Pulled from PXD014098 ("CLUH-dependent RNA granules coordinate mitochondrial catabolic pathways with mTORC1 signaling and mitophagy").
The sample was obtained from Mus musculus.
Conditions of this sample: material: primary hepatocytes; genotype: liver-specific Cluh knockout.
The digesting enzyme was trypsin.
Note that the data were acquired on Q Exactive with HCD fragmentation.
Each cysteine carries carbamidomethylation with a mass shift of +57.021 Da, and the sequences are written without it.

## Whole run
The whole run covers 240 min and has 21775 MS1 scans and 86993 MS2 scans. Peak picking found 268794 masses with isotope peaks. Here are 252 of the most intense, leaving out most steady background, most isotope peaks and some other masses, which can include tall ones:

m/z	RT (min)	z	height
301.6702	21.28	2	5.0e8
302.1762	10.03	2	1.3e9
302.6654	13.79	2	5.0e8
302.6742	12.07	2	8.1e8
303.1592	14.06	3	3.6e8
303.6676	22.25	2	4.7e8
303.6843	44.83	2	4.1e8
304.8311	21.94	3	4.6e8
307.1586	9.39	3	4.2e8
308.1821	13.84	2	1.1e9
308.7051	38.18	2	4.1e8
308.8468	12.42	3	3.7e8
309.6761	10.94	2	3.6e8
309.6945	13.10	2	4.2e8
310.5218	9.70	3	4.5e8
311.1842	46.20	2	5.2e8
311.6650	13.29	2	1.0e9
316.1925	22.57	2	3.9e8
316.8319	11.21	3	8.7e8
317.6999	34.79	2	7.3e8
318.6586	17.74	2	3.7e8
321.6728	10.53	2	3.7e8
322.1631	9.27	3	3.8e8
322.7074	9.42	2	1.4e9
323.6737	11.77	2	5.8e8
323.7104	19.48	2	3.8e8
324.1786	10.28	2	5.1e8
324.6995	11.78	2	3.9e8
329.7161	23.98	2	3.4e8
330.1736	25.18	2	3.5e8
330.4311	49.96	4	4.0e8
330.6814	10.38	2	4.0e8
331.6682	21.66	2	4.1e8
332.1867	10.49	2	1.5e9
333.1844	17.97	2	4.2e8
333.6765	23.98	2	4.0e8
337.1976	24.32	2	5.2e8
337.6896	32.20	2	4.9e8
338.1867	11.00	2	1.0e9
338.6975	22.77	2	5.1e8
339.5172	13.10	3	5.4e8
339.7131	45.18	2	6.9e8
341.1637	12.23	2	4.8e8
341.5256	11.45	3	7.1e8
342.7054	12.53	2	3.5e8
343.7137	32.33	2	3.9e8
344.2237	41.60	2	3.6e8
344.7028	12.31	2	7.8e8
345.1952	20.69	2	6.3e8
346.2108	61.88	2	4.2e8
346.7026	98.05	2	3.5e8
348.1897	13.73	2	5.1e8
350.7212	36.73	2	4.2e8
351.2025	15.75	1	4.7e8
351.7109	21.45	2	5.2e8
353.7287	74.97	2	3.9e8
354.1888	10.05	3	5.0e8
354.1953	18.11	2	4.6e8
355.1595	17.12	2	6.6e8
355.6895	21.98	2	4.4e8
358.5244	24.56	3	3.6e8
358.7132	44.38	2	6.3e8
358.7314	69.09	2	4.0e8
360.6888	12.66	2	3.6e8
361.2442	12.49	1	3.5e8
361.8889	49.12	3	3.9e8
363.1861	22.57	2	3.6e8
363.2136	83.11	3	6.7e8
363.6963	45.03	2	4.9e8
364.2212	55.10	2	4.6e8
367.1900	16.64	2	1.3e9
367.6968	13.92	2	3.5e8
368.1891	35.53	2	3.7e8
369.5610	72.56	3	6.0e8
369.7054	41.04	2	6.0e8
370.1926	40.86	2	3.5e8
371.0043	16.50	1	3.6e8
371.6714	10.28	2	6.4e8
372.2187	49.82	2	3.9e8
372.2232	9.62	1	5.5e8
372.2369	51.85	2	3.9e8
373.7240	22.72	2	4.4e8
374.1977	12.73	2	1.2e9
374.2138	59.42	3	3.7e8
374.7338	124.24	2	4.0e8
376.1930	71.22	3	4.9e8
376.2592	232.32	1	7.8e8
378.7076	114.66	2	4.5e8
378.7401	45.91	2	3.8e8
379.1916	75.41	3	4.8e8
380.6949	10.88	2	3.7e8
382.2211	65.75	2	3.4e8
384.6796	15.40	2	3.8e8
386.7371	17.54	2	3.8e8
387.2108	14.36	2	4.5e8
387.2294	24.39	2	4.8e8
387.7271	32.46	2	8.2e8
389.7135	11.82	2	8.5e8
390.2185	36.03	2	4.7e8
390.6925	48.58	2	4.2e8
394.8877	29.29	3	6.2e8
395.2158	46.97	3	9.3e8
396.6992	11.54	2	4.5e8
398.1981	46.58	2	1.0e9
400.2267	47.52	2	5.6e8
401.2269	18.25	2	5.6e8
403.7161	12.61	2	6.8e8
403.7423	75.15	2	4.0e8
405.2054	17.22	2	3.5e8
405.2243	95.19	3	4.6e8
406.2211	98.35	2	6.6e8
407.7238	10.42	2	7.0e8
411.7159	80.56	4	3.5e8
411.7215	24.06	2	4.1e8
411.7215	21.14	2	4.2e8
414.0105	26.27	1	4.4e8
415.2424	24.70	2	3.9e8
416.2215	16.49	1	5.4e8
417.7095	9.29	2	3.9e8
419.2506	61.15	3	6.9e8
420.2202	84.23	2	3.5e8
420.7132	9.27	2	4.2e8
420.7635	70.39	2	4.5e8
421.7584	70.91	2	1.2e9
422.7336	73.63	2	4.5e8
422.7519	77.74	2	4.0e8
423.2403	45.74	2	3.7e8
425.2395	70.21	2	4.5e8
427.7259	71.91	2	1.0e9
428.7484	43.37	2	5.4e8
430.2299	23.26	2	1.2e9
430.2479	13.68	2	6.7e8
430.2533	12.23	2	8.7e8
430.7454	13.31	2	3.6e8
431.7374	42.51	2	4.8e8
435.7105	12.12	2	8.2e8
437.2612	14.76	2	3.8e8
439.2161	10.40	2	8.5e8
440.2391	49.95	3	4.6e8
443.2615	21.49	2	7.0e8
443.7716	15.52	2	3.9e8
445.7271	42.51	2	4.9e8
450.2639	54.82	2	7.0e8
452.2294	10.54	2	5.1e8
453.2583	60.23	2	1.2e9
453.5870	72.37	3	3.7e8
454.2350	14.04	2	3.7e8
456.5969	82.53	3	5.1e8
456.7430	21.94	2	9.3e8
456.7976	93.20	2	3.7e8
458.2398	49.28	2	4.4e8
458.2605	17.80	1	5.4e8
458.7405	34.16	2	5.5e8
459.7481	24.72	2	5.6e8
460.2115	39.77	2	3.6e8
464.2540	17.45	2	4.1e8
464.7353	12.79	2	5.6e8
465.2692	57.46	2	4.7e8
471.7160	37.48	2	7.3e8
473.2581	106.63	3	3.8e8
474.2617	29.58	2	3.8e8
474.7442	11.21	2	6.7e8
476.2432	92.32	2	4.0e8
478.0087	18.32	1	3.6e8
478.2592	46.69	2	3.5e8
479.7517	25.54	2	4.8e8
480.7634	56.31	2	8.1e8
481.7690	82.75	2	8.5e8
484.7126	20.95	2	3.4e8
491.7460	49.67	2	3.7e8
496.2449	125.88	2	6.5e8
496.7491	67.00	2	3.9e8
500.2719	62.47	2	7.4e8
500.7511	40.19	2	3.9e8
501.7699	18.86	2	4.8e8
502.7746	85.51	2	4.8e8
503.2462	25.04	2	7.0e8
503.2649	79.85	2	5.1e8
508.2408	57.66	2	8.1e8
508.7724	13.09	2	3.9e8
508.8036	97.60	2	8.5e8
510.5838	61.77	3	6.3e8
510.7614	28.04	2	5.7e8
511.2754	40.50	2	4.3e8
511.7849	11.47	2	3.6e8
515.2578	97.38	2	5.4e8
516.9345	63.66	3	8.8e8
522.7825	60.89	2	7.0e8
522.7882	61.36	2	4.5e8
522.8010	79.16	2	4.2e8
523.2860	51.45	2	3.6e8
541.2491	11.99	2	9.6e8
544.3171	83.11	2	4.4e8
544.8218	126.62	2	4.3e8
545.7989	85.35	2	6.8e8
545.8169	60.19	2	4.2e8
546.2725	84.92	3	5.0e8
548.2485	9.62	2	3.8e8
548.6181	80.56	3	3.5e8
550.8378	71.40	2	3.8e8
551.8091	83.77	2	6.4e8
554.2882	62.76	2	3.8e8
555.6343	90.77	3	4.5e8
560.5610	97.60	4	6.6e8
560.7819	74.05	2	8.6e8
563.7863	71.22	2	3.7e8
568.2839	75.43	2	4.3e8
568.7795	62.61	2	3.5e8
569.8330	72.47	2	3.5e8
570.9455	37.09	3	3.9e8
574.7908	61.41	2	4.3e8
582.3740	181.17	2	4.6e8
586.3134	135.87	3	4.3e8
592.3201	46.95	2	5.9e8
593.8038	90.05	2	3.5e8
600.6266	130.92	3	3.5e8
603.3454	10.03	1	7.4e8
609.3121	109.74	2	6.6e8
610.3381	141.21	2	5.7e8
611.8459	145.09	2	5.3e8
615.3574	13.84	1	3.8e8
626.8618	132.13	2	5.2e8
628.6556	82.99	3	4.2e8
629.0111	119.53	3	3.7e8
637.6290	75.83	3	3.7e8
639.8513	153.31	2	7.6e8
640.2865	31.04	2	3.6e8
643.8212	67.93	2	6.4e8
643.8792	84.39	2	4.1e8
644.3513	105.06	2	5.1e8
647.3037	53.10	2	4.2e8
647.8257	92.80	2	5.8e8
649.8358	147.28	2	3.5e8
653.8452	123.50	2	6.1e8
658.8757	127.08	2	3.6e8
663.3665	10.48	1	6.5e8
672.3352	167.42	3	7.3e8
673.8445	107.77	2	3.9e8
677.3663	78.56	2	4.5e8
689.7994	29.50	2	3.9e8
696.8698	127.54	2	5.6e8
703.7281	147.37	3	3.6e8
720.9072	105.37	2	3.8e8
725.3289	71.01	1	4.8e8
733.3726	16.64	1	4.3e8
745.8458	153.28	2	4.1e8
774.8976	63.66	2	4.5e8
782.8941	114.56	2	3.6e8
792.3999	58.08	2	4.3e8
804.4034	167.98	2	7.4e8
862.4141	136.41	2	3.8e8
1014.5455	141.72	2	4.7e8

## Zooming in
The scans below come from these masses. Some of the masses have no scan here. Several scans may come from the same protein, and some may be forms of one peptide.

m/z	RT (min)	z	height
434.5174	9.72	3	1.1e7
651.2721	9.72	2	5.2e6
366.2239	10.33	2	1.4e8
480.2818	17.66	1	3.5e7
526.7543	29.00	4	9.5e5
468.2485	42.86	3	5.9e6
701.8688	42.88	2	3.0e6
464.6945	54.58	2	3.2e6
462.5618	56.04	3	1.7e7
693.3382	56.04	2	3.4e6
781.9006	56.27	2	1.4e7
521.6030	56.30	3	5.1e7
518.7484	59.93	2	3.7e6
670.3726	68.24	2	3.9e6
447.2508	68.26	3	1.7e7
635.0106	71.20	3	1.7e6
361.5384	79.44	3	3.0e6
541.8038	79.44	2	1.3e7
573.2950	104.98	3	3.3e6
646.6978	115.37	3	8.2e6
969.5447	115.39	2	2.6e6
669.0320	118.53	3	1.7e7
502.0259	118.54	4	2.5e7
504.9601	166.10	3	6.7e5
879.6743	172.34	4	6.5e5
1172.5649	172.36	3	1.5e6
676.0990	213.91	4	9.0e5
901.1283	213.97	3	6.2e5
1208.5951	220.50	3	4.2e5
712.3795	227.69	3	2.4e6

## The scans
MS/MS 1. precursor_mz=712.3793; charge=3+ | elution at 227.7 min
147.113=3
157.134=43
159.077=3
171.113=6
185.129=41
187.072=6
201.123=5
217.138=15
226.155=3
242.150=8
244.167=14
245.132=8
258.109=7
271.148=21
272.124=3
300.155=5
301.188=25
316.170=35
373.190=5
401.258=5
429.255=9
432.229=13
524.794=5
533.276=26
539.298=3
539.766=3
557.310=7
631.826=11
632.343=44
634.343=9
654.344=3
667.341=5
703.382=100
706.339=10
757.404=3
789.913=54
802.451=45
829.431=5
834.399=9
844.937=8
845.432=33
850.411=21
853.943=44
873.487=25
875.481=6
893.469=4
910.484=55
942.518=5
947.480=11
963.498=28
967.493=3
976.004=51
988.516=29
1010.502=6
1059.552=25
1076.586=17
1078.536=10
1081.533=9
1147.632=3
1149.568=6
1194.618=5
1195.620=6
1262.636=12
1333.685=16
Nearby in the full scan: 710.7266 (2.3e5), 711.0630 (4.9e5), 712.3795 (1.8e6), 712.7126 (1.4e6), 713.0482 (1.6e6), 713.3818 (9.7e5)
Labelled peaks: no assignments
Ranked matches: unidentified

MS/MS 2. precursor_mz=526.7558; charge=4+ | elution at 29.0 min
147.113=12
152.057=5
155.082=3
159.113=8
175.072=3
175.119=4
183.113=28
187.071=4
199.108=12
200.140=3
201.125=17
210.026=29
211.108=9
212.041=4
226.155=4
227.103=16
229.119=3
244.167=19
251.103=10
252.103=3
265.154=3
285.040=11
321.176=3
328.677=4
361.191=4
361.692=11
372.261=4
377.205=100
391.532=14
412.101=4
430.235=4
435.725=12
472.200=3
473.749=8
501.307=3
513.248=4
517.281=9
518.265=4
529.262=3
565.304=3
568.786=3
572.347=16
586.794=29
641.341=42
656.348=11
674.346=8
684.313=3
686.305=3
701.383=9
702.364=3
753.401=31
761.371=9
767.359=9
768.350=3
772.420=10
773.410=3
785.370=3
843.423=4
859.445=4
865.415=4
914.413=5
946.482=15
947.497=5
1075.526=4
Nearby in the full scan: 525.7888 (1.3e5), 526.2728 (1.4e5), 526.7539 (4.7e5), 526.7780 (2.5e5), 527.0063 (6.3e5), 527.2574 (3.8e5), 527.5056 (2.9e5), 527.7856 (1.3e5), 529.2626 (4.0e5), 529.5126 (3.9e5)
Labelled peaks:
147.113 y1
244.167 y2
372.261 y3
501.307 y4
572.347 y5
701.383 y6
772.420 y7
859.445 y8
430.235 y8²⁺
946.482 y9
473.749 y9²⁺
1075.526 y10
586.794 y11²⁺
391.532 y11³⁺
229.119 b2
226.155 y2-H2O
529.262 y10-H2O²⁺
865.415 y16-NH3²⁺
211.108 b2-H2O
684.313 b6-H2O
785.370 b7-H2O
914.413 b8-H2O
201.125 a2
Ranked matches:
* EVESKETEPESSAEAEKPK 99%
Source protein: CCAAT/enhancer-binding protein zeta (Cebpz, P53569)

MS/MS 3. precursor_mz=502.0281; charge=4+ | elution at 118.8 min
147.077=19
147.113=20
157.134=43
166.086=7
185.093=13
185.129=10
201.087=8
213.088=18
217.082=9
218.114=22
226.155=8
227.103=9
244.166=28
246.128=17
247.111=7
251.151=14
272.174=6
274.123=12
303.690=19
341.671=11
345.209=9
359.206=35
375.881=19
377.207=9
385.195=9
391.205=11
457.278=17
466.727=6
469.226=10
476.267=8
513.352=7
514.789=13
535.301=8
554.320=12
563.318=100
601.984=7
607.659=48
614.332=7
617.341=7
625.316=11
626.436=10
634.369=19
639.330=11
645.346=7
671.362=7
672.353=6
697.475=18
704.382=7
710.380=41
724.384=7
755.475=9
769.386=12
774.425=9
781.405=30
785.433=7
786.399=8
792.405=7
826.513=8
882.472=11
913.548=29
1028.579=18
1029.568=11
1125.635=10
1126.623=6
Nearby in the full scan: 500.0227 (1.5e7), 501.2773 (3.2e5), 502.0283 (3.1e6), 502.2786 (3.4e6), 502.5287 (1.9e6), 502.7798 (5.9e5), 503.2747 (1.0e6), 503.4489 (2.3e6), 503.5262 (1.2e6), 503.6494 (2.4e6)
Labelled peaks:
147.113 y1
244.166 y2
513.352 y4
626.436 y5
697.475 y6
826.513 y7
913.548 y8
457.278 y8²⁺
1028.579 y9
514.789 y9²⁺
1125.635 y10
563.318 y10²⁺
375.881 y10³⁺
535.301 b5
634.369 b6
781.405 b7
391.205 b7²⁺
226.155 y2-H2O
617.341 b6-NH3
Ranked matches:
* GVLHQVM(+15.99)VPDSEALRIPK 99%
Source protein: DnaJ homolog subfamily C member 11 (Dnajc11, Q5U458)

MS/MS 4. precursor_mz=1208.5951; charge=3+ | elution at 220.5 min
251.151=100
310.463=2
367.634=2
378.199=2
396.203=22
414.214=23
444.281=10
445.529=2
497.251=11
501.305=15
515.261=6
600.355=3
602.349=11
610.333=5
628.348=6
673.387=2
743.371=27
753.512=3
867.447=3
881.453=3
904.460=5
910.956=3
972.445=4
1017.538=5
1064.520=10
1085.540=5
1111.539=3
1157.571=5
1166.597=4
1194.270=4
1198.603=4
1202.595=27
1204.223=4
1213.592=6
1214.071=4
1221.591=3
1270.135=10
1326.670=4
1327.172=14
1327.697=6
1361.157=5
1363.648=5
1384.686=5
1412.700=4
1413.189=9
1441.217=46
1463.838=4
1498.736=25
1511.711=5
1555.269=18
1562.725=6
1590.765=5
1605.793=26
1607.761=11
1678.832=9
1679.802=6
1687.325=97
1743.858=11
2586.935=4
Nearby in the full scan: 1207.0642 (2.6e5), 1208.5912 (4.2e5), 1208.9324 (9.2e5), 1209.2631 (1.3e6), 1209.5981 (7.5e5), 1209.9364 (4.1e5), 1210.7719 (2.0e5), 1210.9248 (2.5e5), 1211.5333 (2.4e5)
Labelled peaks:
444.281 y4
501.305 y5
602.349 y6
673.387 y7
904.460 y9
1017.538 y10
867.447 y15²⁺
910.956 y16²⁺
1064.520 y18²⁺
1213.592 y21²⁺
1270.135 y22²⁺
1326.670 y23²⁺
1412.700 y25²⁺
1441.217 y26²⁺
1498.736 y27²⁺
1555.269 y28²⁺
1605.793 y29²⁺
1687.325 y30²⁺
1743.858 y31²⁺
251.151 b2
414.214 b3
515.261 b4
628.348 b5
743.371 b6
972.445 b9
1085.540 b10
1198.603 b11
1511.711 b26²⁺
1590.765 b28²⁺
1678.832 y30-NH3²⁺
396.203 b3-H2O
497.251 b4-H2O
610.333 b5-H2O
600.355 a5
1202.595 prec-H2O³⁺
Ranked matches:
* HLYTLDGGDIINALCFSPNRYWLCAATGPSIK 99%
Source protein: Small ribosomal subunit protein RACK1 (Rack1, P68040)

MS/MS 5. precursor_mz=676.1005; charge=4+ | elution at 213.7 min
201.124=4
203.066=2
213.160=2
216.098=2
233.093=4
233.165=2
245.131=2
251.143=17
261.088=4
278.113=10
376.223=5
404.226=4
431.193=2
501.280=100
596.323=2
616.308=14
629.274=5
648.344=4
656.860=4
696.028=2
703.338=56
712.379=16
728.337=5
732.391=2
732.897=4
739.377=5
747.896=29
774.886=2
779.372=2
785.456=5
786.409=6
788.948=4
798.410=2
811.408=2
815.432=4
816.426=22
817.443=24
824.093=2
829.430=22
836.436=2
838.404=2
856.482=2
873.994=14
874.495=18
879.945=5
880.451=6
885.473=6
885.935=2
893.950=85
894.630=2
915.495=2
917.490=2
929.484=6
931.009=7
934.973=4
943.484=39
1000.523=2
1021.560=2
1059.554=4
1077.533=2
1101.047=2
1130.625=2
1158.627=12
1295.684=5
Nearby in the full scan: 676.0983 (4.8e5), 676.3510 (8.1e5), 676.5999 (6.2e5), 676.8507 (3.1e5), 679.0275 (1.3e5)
Labelled peaks:
404.226 y3
501.280 y4
251.143 y4²⁺
616.308 y5
703.338 y6
816.426 y7
915.495 y8
216.098 b2
1059.554 b9
1158.627 b10
1295.684 b11
648.344 b11²⁺
712.379 b12²⁺
747.896 b13²⁺
829.430 b14²⁺
893.950 b15²⁺
943.484 b16²⁺
696.028 b18³⁺
1101.047 b19²⁺
798.410 y7-H2O
739.377 b13-NH3²⁺
934.973 b16-NH3²⁺
201.124 int(LS)
203.066 int(SD)
213.160 int(LV)
Ranked matches:
* SQAERLFNLVHQAYEVLSDPQTR 99%
Source protein: DnaJ homolog subfamily C member 11 (Dnajc11, Q5U458)

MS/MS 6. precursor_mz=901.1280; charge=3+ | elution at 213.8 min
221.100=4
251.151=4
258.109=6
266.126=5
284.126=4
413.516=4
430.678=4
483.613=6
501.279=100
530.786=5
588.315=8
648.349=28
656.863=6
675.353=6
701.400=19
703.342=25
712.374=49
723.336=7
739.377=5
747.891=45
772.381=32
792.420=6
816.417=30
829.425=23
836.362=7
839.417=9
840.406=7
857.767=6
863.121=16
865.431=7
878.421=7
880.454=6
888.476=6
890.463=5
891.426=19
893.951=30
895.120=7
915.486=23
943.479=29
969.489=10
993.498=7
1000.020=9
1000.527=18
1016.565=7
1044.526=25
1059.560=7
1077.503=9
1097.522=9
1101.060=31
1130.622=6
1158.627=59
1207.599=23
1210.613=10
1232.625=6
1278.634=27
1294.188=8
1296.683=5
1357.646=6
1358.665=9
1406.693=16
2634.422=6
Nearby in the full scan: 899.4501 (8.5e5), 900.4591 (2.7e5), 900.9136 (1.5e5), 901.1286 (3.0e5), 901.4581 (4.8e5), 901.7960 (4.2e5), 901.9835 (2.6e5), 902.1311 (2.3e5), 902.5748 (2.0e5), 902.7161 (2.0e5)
The same neutral mass as scan 5, at another charge and at about the same time. Shared peaks include that scan's b14²⁺, b15²⁺, b16²⁺, b19²⁺, y4, y6, y7 and y8.
Labelled peaks:
501.279 y4
703.342 y6
816.417 y7
915.486 y8
1044.526 y9
1207.599 y10
1278.634 y11
1406.693 y12
772.381 y13²⁺
1059.560 b9
1158.627 b10
648.349 b11²⁺
712.374 b12²⁺
747.891 b13²⁺
829.425 b14²⁺
893.951 b15²⁺
943.479 b16²⁺
1000.020 b17²⁺
1101.060 b19²⁺
739.377 b13-NH3²⁺
895.120 prec-H2O³⁺
266.126 int(HQ)
1000.527 b17²⁺+i
Ranked matches:
* SQAERLFNLVHQAYEVLSDPQTR 90%
Source protein: DnaJ homolog subfamily C member 11 (Dnajc11, Q5U458)

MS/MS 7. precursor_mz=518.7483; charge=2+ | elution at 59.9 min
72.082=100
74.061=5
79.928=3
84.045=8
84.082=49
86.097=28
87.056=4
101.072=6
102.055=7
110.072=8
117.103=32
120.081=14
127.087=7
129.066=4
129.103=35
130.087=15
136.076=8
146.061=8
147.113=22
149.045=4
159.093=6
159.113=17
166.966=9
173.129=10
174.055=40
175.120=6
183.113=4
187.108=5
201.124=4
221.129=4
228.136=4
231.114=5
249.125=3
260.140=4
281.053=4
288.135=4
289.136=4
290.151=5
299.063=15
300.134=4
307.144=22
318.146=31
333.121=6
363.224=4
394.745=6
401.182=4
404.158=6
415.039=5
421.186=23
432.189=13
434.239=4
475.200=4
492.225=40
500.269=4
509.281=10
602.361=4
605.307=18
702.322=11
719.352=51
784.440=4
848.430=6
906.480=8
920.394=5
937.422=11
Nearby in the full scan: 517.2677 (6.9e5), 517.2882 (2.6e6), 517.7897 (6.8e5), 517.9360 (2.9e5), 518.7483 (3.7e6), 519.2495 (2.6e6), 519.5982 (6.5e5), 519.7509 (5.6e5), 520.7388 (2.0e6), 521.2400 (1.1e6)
Labelled peaks:
147.113 y1
307.144 y2
421.186 y3
492.225 y4
605.307 y5
719.352 y6
937.422 y7
318.146 b2
432.189 b3
129.103 y1-H2O
130.087 y1-NH3
289.136 y2-H2O
404.158 y3-NH3
475.200 y4-NH3
702.322 y6-NH3
920.394 y7-NH3
300.134 b2-H2O
290.151 a2
228.136 int(NL)
333.121 int(W(+31.99)N)
72.082 imm(V)
84.082 imm(K-NH3)
86.097 imm(L/I)
87.056 imm(N)
159.093 imm(W)
Ranked matches:
* VW(+31.99)NLANCK 90%
Source protein: Small ribosomal subunit protein RACK1 (Rack1, P68040)

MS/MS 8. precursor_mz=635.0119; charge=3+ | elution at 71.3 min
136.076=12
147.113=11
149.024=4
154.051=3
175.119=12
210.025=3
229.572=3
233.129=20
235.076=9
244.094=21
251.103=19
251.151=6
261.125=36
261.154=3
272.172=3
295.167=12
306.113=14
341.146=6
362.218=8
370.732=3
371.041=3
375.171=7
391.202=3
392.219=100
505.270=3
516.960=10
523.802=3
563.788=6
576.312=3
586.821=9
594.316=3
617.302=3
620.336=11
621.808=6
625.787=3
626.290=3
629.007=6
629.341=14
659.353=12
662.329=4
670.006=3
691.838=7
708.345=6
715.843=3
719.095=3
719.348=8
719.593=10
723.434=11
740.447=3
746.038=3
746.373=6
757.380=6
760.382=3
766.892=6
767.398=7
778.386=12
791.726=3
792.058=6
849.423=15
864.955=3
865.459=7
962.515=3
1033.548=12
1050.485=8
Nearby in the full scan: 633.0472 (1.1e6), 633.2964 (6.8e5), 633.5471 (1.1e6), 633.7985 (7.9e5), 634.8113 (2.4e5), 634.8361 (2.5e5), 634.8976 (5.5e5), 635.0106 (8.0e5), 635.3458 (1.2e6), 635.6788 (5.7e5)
Labelled peaks:
175.119 y1
740.447 y6
370.732 y6²⁺
766.892 y13²⁺
1050.485 b9
864.955 b15²⁺
723.434 y6-NH3
362.218 y6-NH3²⁺
621.808 b11-H2O²⁺
629.007 prec-H2O³⁺
629.341 prec-NH3³⁺
136.076 imm(Y)
767.398 y13²⁺+i
Ranked matches:
* LTRDETNYGIPQRALR 45%
* none of these 55%
Source protein: Small ribosomal subunit protein RACK1 (Rack1, P68040), if the peptide is right

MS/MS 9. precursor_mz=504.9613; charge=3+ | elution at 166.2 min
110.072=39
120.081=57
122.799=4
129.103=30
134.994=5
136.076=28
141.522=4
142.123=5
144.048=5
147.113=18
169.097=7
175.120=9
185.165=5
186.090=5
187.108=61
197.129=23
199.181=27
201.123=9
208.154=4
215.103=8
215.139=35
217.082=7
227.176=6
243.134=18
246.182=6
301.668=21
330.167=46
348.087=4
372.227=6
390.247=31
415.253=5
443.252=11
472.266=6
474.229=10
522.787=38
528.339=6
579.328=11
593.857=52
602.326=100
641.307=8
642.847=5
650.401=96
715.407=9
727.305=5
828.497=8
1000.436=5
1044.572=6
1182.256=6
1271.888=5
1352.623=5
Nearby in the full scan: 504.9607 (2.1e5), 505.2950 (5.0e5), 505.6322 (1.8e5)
Labelled peaks:
147.113 y1
390.247 y3
602.326 y5
301.668 y5²⁺
715.407 y6
828.497 y7
472.266 y8²⁺
1044.572 y9
522.787 y9²⁺
579.328 y10²⁺
243.134 b2
129.103 y1-H2O
215.139 a2
330.167 int(ITD)
443.252 int(LITD)
Ranked matches:
* ELLITDLLPDSRK 99%
Source protein: CCAAT/enhancer-binding protein zeta (Cebpz, P53569)

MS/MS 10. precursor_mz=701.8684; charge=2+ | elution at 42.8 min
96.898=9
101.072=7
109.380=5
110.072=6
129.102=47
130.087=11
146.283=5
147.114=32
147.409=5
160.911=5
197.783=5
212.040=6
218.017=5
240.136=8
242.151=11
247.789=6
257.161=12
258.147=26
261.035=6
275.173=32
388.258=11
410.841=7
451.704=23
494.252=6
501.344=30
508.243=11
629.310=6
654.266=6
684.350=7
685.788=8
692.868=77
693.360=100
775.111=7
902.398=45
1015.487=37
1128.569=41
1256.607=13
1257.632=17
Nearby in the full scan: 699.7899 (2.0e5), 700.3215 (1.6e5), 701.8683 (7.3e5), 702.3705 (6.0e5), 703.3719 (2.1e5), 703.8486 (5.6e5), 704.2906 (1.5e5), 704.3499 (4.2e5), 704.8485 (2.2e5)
Labelled peaks:
147.114 y1
275.173 y2
388.258 y3
501.344 y4
629.310 b5
902.398 b8
451.704 b8²⁺
1015.487 b9
508.243 b9²⁺
1128.569 b10
129.102 y1-H2O
130.087 y1-NH3
257.161 y2-H2O
258.147 y2-NH3
101.072 a1
692.868 prec-H2O²⁺
693.360 prec-NH3²⁺
242.151 int(LQ)
Ranked matches:
* QRENTASDILQK 90%
Source protein: DnaJ homolog subfamily C member 11 (Dnajc11, Q5U458)

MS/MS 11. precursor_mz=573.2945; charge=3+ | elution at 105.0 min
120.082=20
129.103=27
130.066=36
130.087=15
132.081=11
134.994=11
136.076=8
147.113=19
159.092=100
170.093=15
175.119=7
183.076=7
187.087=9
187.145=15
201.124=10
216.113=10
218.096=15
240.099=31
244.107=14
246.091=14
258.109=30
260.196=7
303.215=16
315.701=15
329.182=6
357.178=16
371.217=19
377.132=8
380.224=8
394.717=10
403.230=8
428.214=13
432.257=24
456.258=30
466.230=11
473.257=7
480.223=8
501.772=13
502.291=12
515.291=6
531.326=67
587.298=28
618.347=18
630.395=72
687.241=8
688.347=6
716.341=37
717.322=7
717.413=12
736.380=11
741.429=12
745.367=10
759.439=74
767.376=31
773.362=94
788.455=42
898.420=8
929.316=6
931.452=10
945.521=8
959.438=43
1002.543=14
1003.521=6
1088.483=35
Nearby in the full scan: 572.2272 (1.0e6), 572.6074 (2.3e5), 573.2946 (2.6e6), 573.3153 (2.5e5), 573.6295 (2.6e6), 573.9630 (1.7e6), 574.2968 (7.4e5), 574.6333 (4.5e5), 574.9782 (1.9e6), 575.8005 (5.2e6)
Labelled peaks:
147.113 y1
303.215 y2
432.257 y3
531.326 y4
630.395 y5
315.701 y5²⁺
759.439 y6
380.224 y6²⁺
945.521 y7
473.257 y7²⁺
1002.543 y8
501.772 y8²⁺
456.258 b4
587.298 b5
716.341 b6
773.362 b7
959.438 b8
480.223 b8²⁺
1088.483 b9
129.103 y1-H2O
130.087 y1-NH3
741.429 y6-H2O
371.217 y6-H2O²⁺
688.347 a6
745.367 a7
931.452 a8
216.113 int(GW-CO)
244.107 int(GW)
159.092 imm(W)
Ranked matches:
* RGLEMEGWEVVERK 99%
Source protein: DnaJ homolog subfamily C member 11 (Dnajc11, Q5U458)

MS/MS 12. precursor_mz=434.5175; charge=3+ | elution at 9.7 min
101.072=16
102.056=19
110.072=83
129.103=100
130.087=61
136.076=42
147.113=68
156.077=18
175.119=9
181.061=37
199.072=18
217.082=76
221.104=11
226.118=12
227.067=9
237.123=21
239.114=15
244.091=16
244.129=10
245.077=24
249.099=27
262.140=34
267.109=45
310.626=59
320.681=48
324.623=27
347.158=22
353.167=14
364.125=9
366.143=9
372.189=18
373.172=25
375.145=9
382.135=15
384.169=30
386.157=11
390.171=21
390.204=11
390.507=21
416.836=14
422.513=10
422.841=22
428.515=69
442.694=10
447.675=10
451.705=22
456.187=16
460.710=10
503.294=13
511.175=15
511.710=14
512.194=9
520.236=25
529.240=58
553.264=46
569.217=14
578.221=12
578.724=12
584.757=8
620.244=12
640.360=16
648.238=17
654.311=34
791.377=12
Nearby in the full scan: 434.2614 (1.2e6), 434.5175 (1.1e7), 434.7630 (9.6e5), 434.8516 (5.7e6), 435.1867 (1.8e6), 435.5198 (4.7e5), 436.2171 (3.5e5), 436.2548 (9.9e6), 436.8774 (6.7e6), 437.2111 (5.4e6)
Labelled peaks:
147.113 y1
262.140 y2
553.264 y4
654.311 y5
791.377 y6
460.710 y7²⁺
529.240 y8²⁺
245.077 b2
382.135 b3
511.175 b4
648.238 b5
324.623 b5²⁺
375.145 b6²⁺
578.221 b9²⁺
129.103 y1-H2O
130.087 y1-NH3
244.129 y2-H2O
372.189 y3-H2O
373.172 y3-NH3
451.705 y7-H2O²⁺
520.236 y8-H2O²⁺
584.757 y9-H2O²⁺
227.067 b2-H2O
364.125 b3-H2O
366.143 b6-H2O²⁺
447.675 b7-H2O²⁺
512.194 b8-NH3²⁺
569.217 b9-H2O²⁺
217.082 a2
620.244 a5
428.515 prec-H2O³⁺
221.104 int(HT-H2O)
239.114 int(HT)
244.091 int(QD)
249.099 int(EH-H2O)
267.109 int(EH)
101.072 imm(Q)
102.056 imm(E)
110.072 imm(H)
136.076 imm(Y)
578.724 b9²⁺+i
Ranked matches:
* DEHEHTYQDK 99%
Source protein: Transmembrane 9 superfamily member 3 (Tm9sf3, Q9ET30)

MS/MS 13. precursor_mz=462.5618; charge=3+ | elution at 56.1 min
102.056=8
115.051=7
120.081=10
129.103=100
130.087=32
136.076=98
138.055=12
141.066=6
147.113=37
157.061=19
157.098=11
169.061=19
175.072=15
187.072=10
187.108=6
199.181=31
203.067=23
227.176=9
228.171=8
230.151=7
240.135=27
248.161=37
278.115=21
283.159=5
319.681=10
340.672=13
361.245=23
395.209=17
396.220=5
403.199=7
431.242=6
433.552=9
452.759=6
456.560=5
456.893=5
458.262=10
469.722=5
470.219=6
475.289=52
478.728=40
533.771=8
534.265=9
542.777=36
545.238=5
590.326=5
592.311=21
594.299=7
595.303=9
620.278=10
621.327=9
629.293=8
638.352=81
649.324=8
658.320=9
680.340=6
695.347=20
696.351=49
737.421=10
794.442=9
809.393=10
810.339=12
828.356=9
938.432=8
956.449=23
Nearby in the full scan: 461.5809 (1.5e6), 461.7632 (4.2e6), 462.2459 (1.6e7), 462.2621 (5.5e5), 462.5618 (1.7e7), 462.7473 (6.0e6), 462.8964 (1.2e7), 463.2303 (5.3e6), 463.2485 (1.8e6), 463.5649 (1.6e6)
Labelled peaks:
147.113 y1
283.159 y4²⁺
680.340 y5
340.672 y5²⁺
956.449 y7
478.728 y7²⁺
542.777 y8²⁺
592.311 y9²⁺
395.209 y9³⁺
433.552 y10³⁺
203.067 b2
129.103 y1-H2O
130.087 y1-NH3
938.432 y7-H2O
469.722 y7-H2O²⁺
470.219 y7-NH3²⁺
533.771 y8-H2O²⁺
534.265 y8-NH3²⁺
175.072 a2
456.560 prec-H2O³⁺
102.056 imm(E)
120.081 imm(F)
456.893 prec-H2O³⁺+i
Ranked matches:
* SDVKFEDRFDK 99%
Source protein: Transmembrane 9 superfamily member 3 (Tm9sf3, Q9ET30)
Likely also present: EGVYNLTK/2 at m/z 462.25, with b2 187.072, y2 248.161, y3 361.245, y4 475.289, y5 638.352, y6 737.421, y7 794.442

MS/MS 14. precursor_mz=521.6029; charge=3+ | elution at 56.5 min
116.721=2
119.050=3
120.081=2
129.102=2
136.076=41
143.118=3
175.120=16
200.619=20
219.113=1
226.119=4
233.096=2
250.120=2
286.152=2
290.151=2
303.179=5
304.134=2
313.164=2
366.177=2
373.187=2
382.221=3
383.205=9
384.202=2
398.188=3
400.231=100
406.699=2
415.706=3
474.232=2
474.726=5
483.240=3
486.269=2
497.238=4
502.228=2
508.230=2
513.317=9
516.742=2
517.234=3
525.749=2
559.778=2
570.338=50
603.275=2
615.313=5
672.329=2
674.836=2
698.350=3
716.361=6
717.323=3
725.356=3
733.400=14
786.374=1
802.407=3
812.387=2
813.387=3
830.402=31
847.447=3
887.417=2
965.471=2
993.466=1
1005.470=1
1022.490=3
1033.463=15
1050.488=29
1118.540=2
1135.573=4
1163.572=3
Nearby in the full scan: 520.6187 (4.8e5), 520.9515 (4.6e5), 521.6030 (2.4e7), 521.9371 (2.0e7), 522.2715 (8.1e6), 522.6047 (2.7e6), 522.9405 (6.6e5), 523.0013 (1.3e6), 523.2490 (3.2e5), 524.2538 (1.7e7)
Labelled peaks:
175.120 y1
303.179 y2
400.231 y3
200.619 y3²⁺
513.317 y4
570.338 y5
733.400 y6
847.447 y7
674.836 y11²⁺
725.356 y12²⁺
486.269 b4
615.313 b5
716.361 b6
830.402 b7
415.706 b7²⁺
993.466 b8
497.238 b8²⁺
1050.488 b9
525.749 b9²⁺
1163.572 b10
286.152 y2-NH3
382.221 y3-H2O
383.205 y3-NH3
698.350 b6-H2O
812.387 b7-H2O
406.699 b7-H2O²⁺
1033.463 b9-NH3
516.742 b9-H2O²⁺
517.234 b9-NH3²⁺
802.407 a7
965.471 a8
1022.490 a9
1135.573 a10
226.119 int(PQ)
373.187 int(TRD)
502.228 int(TRDE)
136.076 imm(Y)
Ranked matches:
* LTRDETNYGIPQR 99%
Source protein: Small ribosomal subunit protein RACK1 (Rack1, P68040)

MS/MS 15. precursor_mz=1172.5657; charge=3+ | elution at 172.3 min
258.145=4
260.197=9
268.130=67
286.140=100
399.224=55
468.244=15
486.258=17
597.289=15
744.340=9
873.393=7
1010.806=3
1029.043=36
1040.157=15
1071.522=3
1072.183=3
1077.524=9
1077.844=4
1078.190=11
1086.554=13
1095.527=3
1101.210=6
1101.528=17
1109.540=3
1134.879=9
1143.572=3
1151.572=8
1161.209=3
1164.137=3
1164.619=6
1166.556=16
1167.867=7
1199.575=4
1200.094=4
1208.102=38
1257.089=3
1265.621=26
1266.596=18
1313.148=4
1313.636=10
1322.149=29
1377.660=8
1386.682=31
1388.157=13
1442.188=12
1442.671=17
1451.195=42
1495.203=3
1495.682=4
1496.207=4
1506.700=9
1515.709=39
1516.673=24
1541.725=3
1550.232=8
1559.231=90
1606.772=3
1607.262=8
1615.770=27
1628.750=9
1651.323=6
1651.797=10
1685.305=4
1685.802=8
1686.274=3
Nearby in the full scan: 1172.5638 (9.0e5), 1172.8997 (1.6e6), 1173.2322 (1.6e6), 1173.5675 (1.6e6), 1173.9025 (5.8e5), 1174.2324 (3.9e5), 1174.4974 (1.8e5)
Labelled peaks:
260.197 y2
1029.043 y17²⁺
1086.554 y18²⁺
1208.102 y20²⁺
1265.621 y21²⁺
1322.149 y22²⁺
1386.682 y23²⁺
1451.195 y24²⁺
1515.709 y25²⁺
1559.231 y26²⁺
1615.770 y27²⁺
1077.524 y27³⁺
1134.879 y29³⁺
286.140 b3
399.224 b4
486.258 b5
744.340 b7
873.393 b8
1628.750 b28²⁺
1685.305 b29²⁺
1199.575 y20-NH3²⁺
1257.089 y21-NH3²⁺
1313.148 y22-H2O²⁺
1313.636 y22-NH3²⁺
1377.660 y23-H2O²⁺
1442.188 y24-H2O²⁺
1442.671 y24-NH3²⁺
1506.700 y25-H2O²⁺
1550.232 y26-H2O²⁺
1606.772 y27-H2O²⁺
1607.262 y27-NH3²⁺
268.130 b3-H2O
468.244 b5-H2O
597.289 b6-H2O
258.145 a3
1166.556 prec-H2O³⁺
1685.802 b29²⁺+i
Ranked matches:
* (+42.01)-ATALSEEELDNEDYYSLLNVRREASSEELK 90%
Source protein: DnaJ homolog subfamily C member 11 (Dnajc11, Q5U458)

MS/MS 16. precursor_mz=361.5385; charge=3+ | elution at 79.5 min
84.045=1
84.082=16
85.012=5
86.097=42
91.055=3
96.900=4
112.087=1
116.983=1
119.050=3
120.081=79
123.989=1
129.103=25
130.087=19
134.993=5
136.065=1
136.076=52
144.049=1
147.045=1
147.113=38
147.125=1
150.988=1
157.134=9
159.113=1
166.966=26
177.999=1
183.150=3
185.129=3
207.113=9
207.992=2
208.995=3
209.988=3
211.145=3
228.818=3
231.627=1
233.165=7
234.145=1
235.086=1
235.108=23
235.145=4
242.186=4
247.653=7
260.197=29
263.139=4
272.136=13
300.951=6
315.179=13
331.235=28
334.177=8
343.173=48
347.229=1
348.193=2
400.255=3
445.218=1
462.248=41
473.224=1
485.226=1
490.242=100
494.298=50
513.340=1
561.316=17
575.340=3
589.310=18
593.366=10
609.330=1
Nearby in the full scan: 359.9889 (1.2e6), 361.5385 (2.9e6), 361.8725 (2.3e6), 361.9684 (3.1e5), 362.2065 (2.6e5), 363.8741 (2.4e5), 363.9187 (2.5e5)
Labelled peaks:
147.113 y1
260.197 y2
331.235 y3
494.298 y4
247.653 y4²⁺
593.366 y5
272.136 b2
343.173 b3
490.242 b4
589.310 b5
129.103 y1-H2O
130.087 y1-NH3
242.186 y2-H2O
315.179 a3
462.248 a4
561.316 a5
157.134 int(AI-CO)
185.129 int(AI)
207.113 int(YA-CO)
235.108 int(YA)
235.145 int(VY-CO)
263.139 int(VY)
334.177 int(VYA)
348.193 int(YAI)
84.082 imm(K-NH3)
86.097 imm(L/I)
112.087 imm(R-NH3)
120.081 imm(F)
136.076 imm(Y)
Ranked matches:
* RDAFVYAIK 99%
Source protein: Transmembrane 9 superfamily member 3 (Tm9sf3, Q9ET30)

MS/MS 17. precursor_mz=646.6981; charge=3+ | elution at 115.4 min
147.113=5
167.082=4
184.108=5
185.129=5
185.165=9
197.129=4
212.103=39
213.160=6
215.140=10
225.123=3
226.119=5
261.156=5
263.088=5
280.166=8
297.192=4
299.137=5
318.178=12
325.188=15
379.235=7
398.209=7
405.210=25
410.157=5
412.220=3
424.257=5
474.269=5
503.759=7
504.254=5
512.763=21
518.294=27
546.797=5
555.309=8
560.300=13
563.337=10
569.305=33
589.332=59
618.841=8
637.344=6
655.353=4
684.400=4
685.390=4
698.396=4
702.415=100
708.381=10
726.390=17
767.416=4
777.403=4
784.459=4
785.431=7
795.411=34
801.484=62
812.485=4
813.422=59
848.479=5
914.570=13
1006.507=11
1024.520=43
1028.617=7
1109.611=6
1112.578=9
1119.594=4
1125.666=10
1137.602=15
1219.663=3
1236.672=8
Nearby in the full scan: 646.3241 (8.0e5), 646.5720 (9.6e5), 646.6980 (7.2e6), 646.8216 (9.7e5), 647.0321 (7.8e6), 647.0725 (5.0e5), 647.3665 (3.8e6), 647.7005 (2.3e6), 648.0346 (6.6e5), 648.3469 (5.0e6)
Labelled peaks:
147.113 y1
261.156 y2
318.178 y3
405.210 y4
518.294 y5
589.332 y6
702.415 y7
801.484 y8
914.570 y9
1028.617 y10
1125.666 y11
563.337 y11²⁺
848.479 y16²⁺
655.353 b5
726.390 b6
813.422 b7
1024.520 b9
512.763 b9²⁺
1137.602 b10
569.305 b10²⁺
1236.672 b11
618.841 b11²⁺
684.400 y7-H2O
685.390 y7-NH3
225.123 b2-H2O
637.344 b5-H2O
708.381 b6-H2O
795.411 b7-H2O
398.209 b7-H2O²⁺
1006.507 b9-H2O
503.759 b9-H2O²⁺
504.254 b9-NH3²⁺
1119.594 b10-H2O
560.300 b10-H2O²⁺
215.140 a2
698.396 a6
785.431 a7
1109.611 a10
184.108 int(PN-CO)
185.129 int(IA)
185.165 int(IV-CO)
212.103 int(PN)
213.160 int(IV)
299.137 int(SPN)
325.188 int(PNI)
412.220 int(SPNI)
424.257 int(PNIV)
Ranked matches:
* ELQRQASPNIVIALSGNK 99%
Source protein: Ras-related protein Rab-5A (Rab5a, Q9CQD1)

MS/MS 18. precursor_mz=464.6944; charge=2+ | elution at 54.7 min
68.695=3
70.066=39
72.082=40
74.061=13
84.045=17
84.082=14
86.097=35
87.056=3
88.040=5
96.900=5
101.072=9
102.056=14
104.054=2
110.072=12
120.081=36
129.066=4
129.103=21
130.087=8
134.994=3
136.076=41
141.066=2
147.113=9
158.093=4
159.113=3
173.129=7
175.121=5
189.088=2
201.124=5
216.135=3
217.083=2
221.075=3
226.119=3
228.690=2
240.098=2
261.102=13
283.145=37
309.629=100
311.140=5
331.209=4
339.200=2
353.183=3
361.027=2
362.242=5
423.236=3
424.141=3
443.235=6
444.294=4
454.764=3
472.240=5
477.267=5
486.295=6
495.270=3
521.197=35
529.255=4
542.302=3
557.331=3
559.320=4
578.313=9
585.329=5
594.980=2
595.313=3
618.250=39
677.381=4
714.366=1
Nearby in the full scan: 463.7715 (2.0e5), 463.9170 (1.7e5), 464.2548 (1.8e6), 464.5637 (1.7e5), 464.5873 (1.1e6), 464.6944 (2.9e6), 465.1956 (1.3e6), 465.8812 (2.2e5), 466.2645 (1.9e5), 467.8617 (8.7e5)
Labelled peaks: no assignments
Ranked matches: unassigned
A peptide near this m/z would explain some peaks: RTQGVSTTDLVGR/3 at m/z 463.92, with y3 331.209, b4 443.235, y4 444.294, b5 542.302, y5 559.320

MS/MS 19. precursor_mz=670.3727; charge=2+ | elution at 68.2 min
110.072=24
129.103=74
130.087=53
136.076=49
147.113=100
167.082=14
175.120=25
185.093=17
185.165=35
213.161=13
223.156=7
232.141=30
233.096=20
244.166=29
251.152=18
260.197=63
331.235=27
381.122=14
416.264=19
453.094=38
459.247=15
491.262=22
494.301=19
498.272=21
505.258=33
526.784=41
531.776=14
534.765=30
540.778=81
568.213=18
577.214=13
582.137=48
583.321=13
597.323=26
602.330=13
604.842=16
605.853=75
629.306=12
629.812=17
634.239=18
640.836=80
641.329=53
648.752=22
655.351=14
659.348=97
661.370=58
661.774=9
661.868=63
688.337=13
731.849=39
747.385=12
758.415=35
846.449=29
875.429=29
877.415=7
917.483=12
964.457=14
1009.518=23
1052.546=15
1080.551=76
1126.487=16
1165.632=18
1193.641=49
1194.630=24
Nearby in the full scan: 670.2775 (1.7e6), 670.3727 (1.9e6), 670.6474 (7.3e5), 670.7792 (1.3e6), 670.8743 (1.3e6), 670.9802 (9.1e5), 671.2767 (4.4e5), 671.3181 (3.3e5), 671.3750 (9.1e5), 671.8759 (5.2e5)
Relative to scan 16, the neutral mass is about 257.14 Da heavier. Shared peaks include scan 16's y1, y2, y3 and y4. Moved by the same mass: scan 16's b4 to 747.385 (b6 here), b5 to 846.449 (b7 here).
Labelled peaks:
147.113 y1
260.197 y2
331.235 y3
494.301 y4
605.853 y10²⁺
747.385 b6
846.449 b7
1009.518 b8
505.258 b8²⁺
1080.551 b9
540.778 b9²⁺
1193.641 b10
597.323 b10²⁺
129.103 y1-H2O
130.087 y1-NH3
531.776 b9-H2O²⁺
661.370 prec-H2O²⁺
661.868 prec-NH3²⁺
136.076 imm(Y)
Ranked matches:
* EKRDAFVYAIK 99%
Source protein: Transmembrane 9 superfamily member 3 (Tm9sf3, Q9ET30)

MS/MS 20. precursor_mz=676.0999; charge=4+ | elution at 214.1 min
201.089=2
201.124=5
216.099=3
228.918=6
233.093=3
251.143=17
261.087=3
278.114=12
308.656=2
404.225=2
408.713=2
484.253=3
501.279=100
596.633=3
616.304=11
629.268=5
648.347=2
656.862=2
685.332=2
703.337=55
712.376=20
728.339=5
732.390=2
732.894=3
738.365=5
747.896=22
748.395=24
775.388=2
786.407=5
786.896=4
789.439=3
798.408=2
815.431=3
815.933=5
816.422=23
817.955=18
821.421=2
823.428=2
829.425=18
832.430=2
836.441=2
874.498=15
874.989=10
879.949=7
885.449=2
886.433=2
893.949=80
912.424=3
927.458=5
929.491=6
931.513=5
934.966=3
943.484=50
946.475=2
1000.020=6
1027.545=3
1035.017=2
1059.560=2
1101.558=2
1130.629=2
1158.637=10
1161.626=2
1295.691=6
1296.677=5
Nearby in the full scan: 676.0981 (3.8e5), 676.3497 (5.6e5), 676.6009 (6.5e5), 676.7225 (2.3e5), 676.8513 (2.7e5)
The same precursor as scan 5 and at about the same time. Recurring here: scan 5's b15²⁺, b16²⁺, y3, y4, y4²⁺, y5, y6 and y7.
Labelled peaks:
404.225 y3
501.279 y4
251.143 y4²⁺
616.304 y5
308.656 y5²⁺
703.337 y6
816.422 y7
408.713 y7²⁺
216.099 b2
832.430 b7
946.475 b8
1059.560 b9
1158.637 b10
1295.691 b11
648.347 b11²⁺
712.376 b12²⁺
747.896 b13²⁺
829.425 b14²⁺
893.949 b15²⁺
943.484 b16²⁺
1000.020 b17²⁺
484.253 y4-NH3
685.332 y6-H2O
798.408 y7-H2O
934.966 b16-NH3²⁺
1035.017 b18-NH3²⁺
1130.629 a10
201.089 int(AE)
201.124 int(LS)
748.395 b13²⁺+i
Ranked matches:
* SQAERLFNLVHQAYEVLSDPQTR 99%
Source protein: DnaJ homolog subfamily C member 11 (Dnajc11, Q5U458)

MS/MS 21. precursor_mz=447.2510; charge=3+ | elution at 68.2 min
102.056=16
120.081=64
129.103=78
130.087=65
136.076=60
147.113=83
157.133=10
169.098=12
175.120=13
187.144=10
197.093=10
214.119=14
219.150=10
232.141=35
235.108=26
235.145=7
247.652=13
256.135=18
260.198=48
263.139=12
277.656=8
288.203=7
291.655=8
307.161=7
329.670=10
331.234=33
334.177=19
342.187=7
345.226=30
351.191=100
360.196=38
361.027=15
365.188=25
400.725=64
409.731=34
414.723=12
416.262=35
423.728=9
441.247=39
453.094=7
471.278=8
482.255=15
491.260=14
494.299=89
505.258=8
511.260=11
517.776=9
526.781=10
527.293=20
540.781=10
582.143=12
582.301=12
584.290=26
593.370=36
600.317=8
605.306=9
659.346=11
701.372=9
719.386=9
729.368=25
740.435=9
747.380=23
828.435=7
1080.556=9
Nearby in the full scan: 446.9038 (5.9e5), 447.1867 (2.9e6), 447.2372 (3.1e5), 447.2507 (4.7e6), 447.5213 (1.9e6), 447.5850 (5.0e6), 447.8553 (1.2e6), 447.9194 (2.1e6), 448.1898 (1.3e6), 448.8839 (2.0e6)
The same neutral mass as scan 19, in a different charge state and at about the same time. Recurring here: scan 19's b6, b8²⁺, b9, b9²⁺, y1, y2, y3 and y4.
Labelled peaks:
147.113 y1
260.198 y2
331.234 y3
494.299 y4
247.652 y4²⁺
593.370 y5
740.435 y6
600.317 b5
747.380 b6
423.728 b7²⁺
505.258 b8²⁺
1080.556 b9
540.781 b9²⁺
129.103 y1-H2O
130.087 y1-NH3
511.260 b4-H2O
256.135 b4-H2O²⁺
582.301 b5-H2O
291.655 b5-H2O²⁺
729.368 b6-H2O
365.188 b6-H2O²⁺
828.435 b7-H2O
414.723 b7-H2O²⁺
102.056 a1
719.386 a6
441.247 prec-H2O³⁺
235.108 int(YA)
235.145 int(VY-CO)
263.139 int(VY)
334.177 int(VYA)
120.081 imm(F)
136.076 imm(Y)
Ranked matches:
* EKRDAFVYAIK 99%
Source protein: Transmembrane 9 superfamily member 3 (Tm9sf3, Q9ET30)

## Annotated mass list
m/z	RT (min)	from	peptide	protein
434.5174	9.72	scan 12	DEHEHTYQDK	Tm9sf3
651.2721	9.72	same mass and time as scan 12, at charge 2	DEHEHTYQDK	Tm9sf3
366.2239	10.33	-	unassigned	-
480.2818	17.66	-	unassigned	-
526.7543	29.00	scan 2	EVESKETEPESSAEAEKPK	Cebpz
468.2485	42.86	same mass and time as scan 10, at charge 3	QRENTASDILQK	Dnajc11
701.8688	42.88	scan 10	QRENTASDILQK	Dnajc11
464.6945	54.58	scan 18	unassigned	-
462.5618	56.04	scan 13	SDVKFEDRFDK	Tm9sf3
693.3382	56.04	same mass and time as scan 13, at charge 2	SDVKFEDRFDK	Tm9sf3
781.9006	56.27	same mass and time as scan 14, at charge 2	LTRDETNYGIPQR	Rack1
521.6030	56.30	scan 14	LTRDETNYGIPQR	Rack1
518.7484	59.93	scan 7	VW(+31.99)NLANCK	Rack1
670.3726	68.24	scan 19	EKRDAFVYAIK	Tm9sf3
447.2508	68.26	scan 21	EKRDAFVYAIK	Tm9sf3
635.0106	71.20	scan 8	LTRDETNYGIPQRALR (only a guess)	Rack1, if the peptide is right
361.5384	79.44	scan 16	RDAFVYAIK	Tm9sf3
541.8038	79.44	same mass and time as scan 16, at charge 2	RDAFVYAIK	Tm9sf3
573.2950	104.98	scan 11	RGLEMEGWEVVERK	Dnajc11
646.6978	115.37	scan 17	ELQRQASPNIVIALSGNK	Rab5a
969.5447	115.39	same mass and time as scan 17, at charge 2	ELQRQASPNIVIALSGNK	Rab5a
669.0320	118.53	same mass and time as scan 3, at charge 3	GVLHQVM(+15.99)VPDSEALRIPK	Dnajc11
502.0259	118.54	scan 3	GVLHQVM(+15.99)VPDSEALRIPK	Dnajc11
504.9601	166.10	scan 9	ELLITDLLPDSRK	Cebpz
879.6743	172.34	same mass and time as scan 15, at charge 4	(+42.01)-ATALSEEELDNEDYYSLLNVRREASSEELK	Dnajc11
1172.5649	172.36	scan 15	(+42.01)-ATALSEEELDNEDYYSLLNVRREASSEELK	Dnajc11
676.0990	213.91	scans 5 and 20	SQAERLFNLVHQAYEVLSDPQTR	Dnajc11
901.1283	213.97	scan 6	SQAERLFNLVHQAYEVLSDPQTR	Dnajc11
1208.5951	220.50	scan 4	HLYTLDGGDIINALCFSPNRYWLCAATGPSIK	Rack1
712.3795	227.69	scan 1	unassigned	-

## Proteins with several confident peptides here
- Scans 2 and 9: 2 peptides of CCAAT/enhancer-binding protein zeta (Cebpz, P53569). These scans cover residues 291-303 and 660-678 of its 1052 residues.
- Scans 3, 5, 6, 10, 11, 15 and 20: 5 peptides of DnaJ homolog subfamily C member 11 (Dnajc11, Q5U458). These scans cover residues 2-31, 53-75, 84-97, 423-434 and 533-550 of its 559 residues.
- Scans 4, 7 and 14: 3 peptides of Small ribosomal subunit protein RACK1 (Rack1, P68040). These scans cover residues 45-57, 176-183 and 226-257 of its 317 residues. Scan 8 may belong here too.
- Scans 12, 13, 16, 19 and 21: 4 peptides of Transmembrane 9 superfamily member 3 (Tm9sf3, Q9ET30). These scans cover residues 27-36, 113-123 and 198-208 of its 587 residues.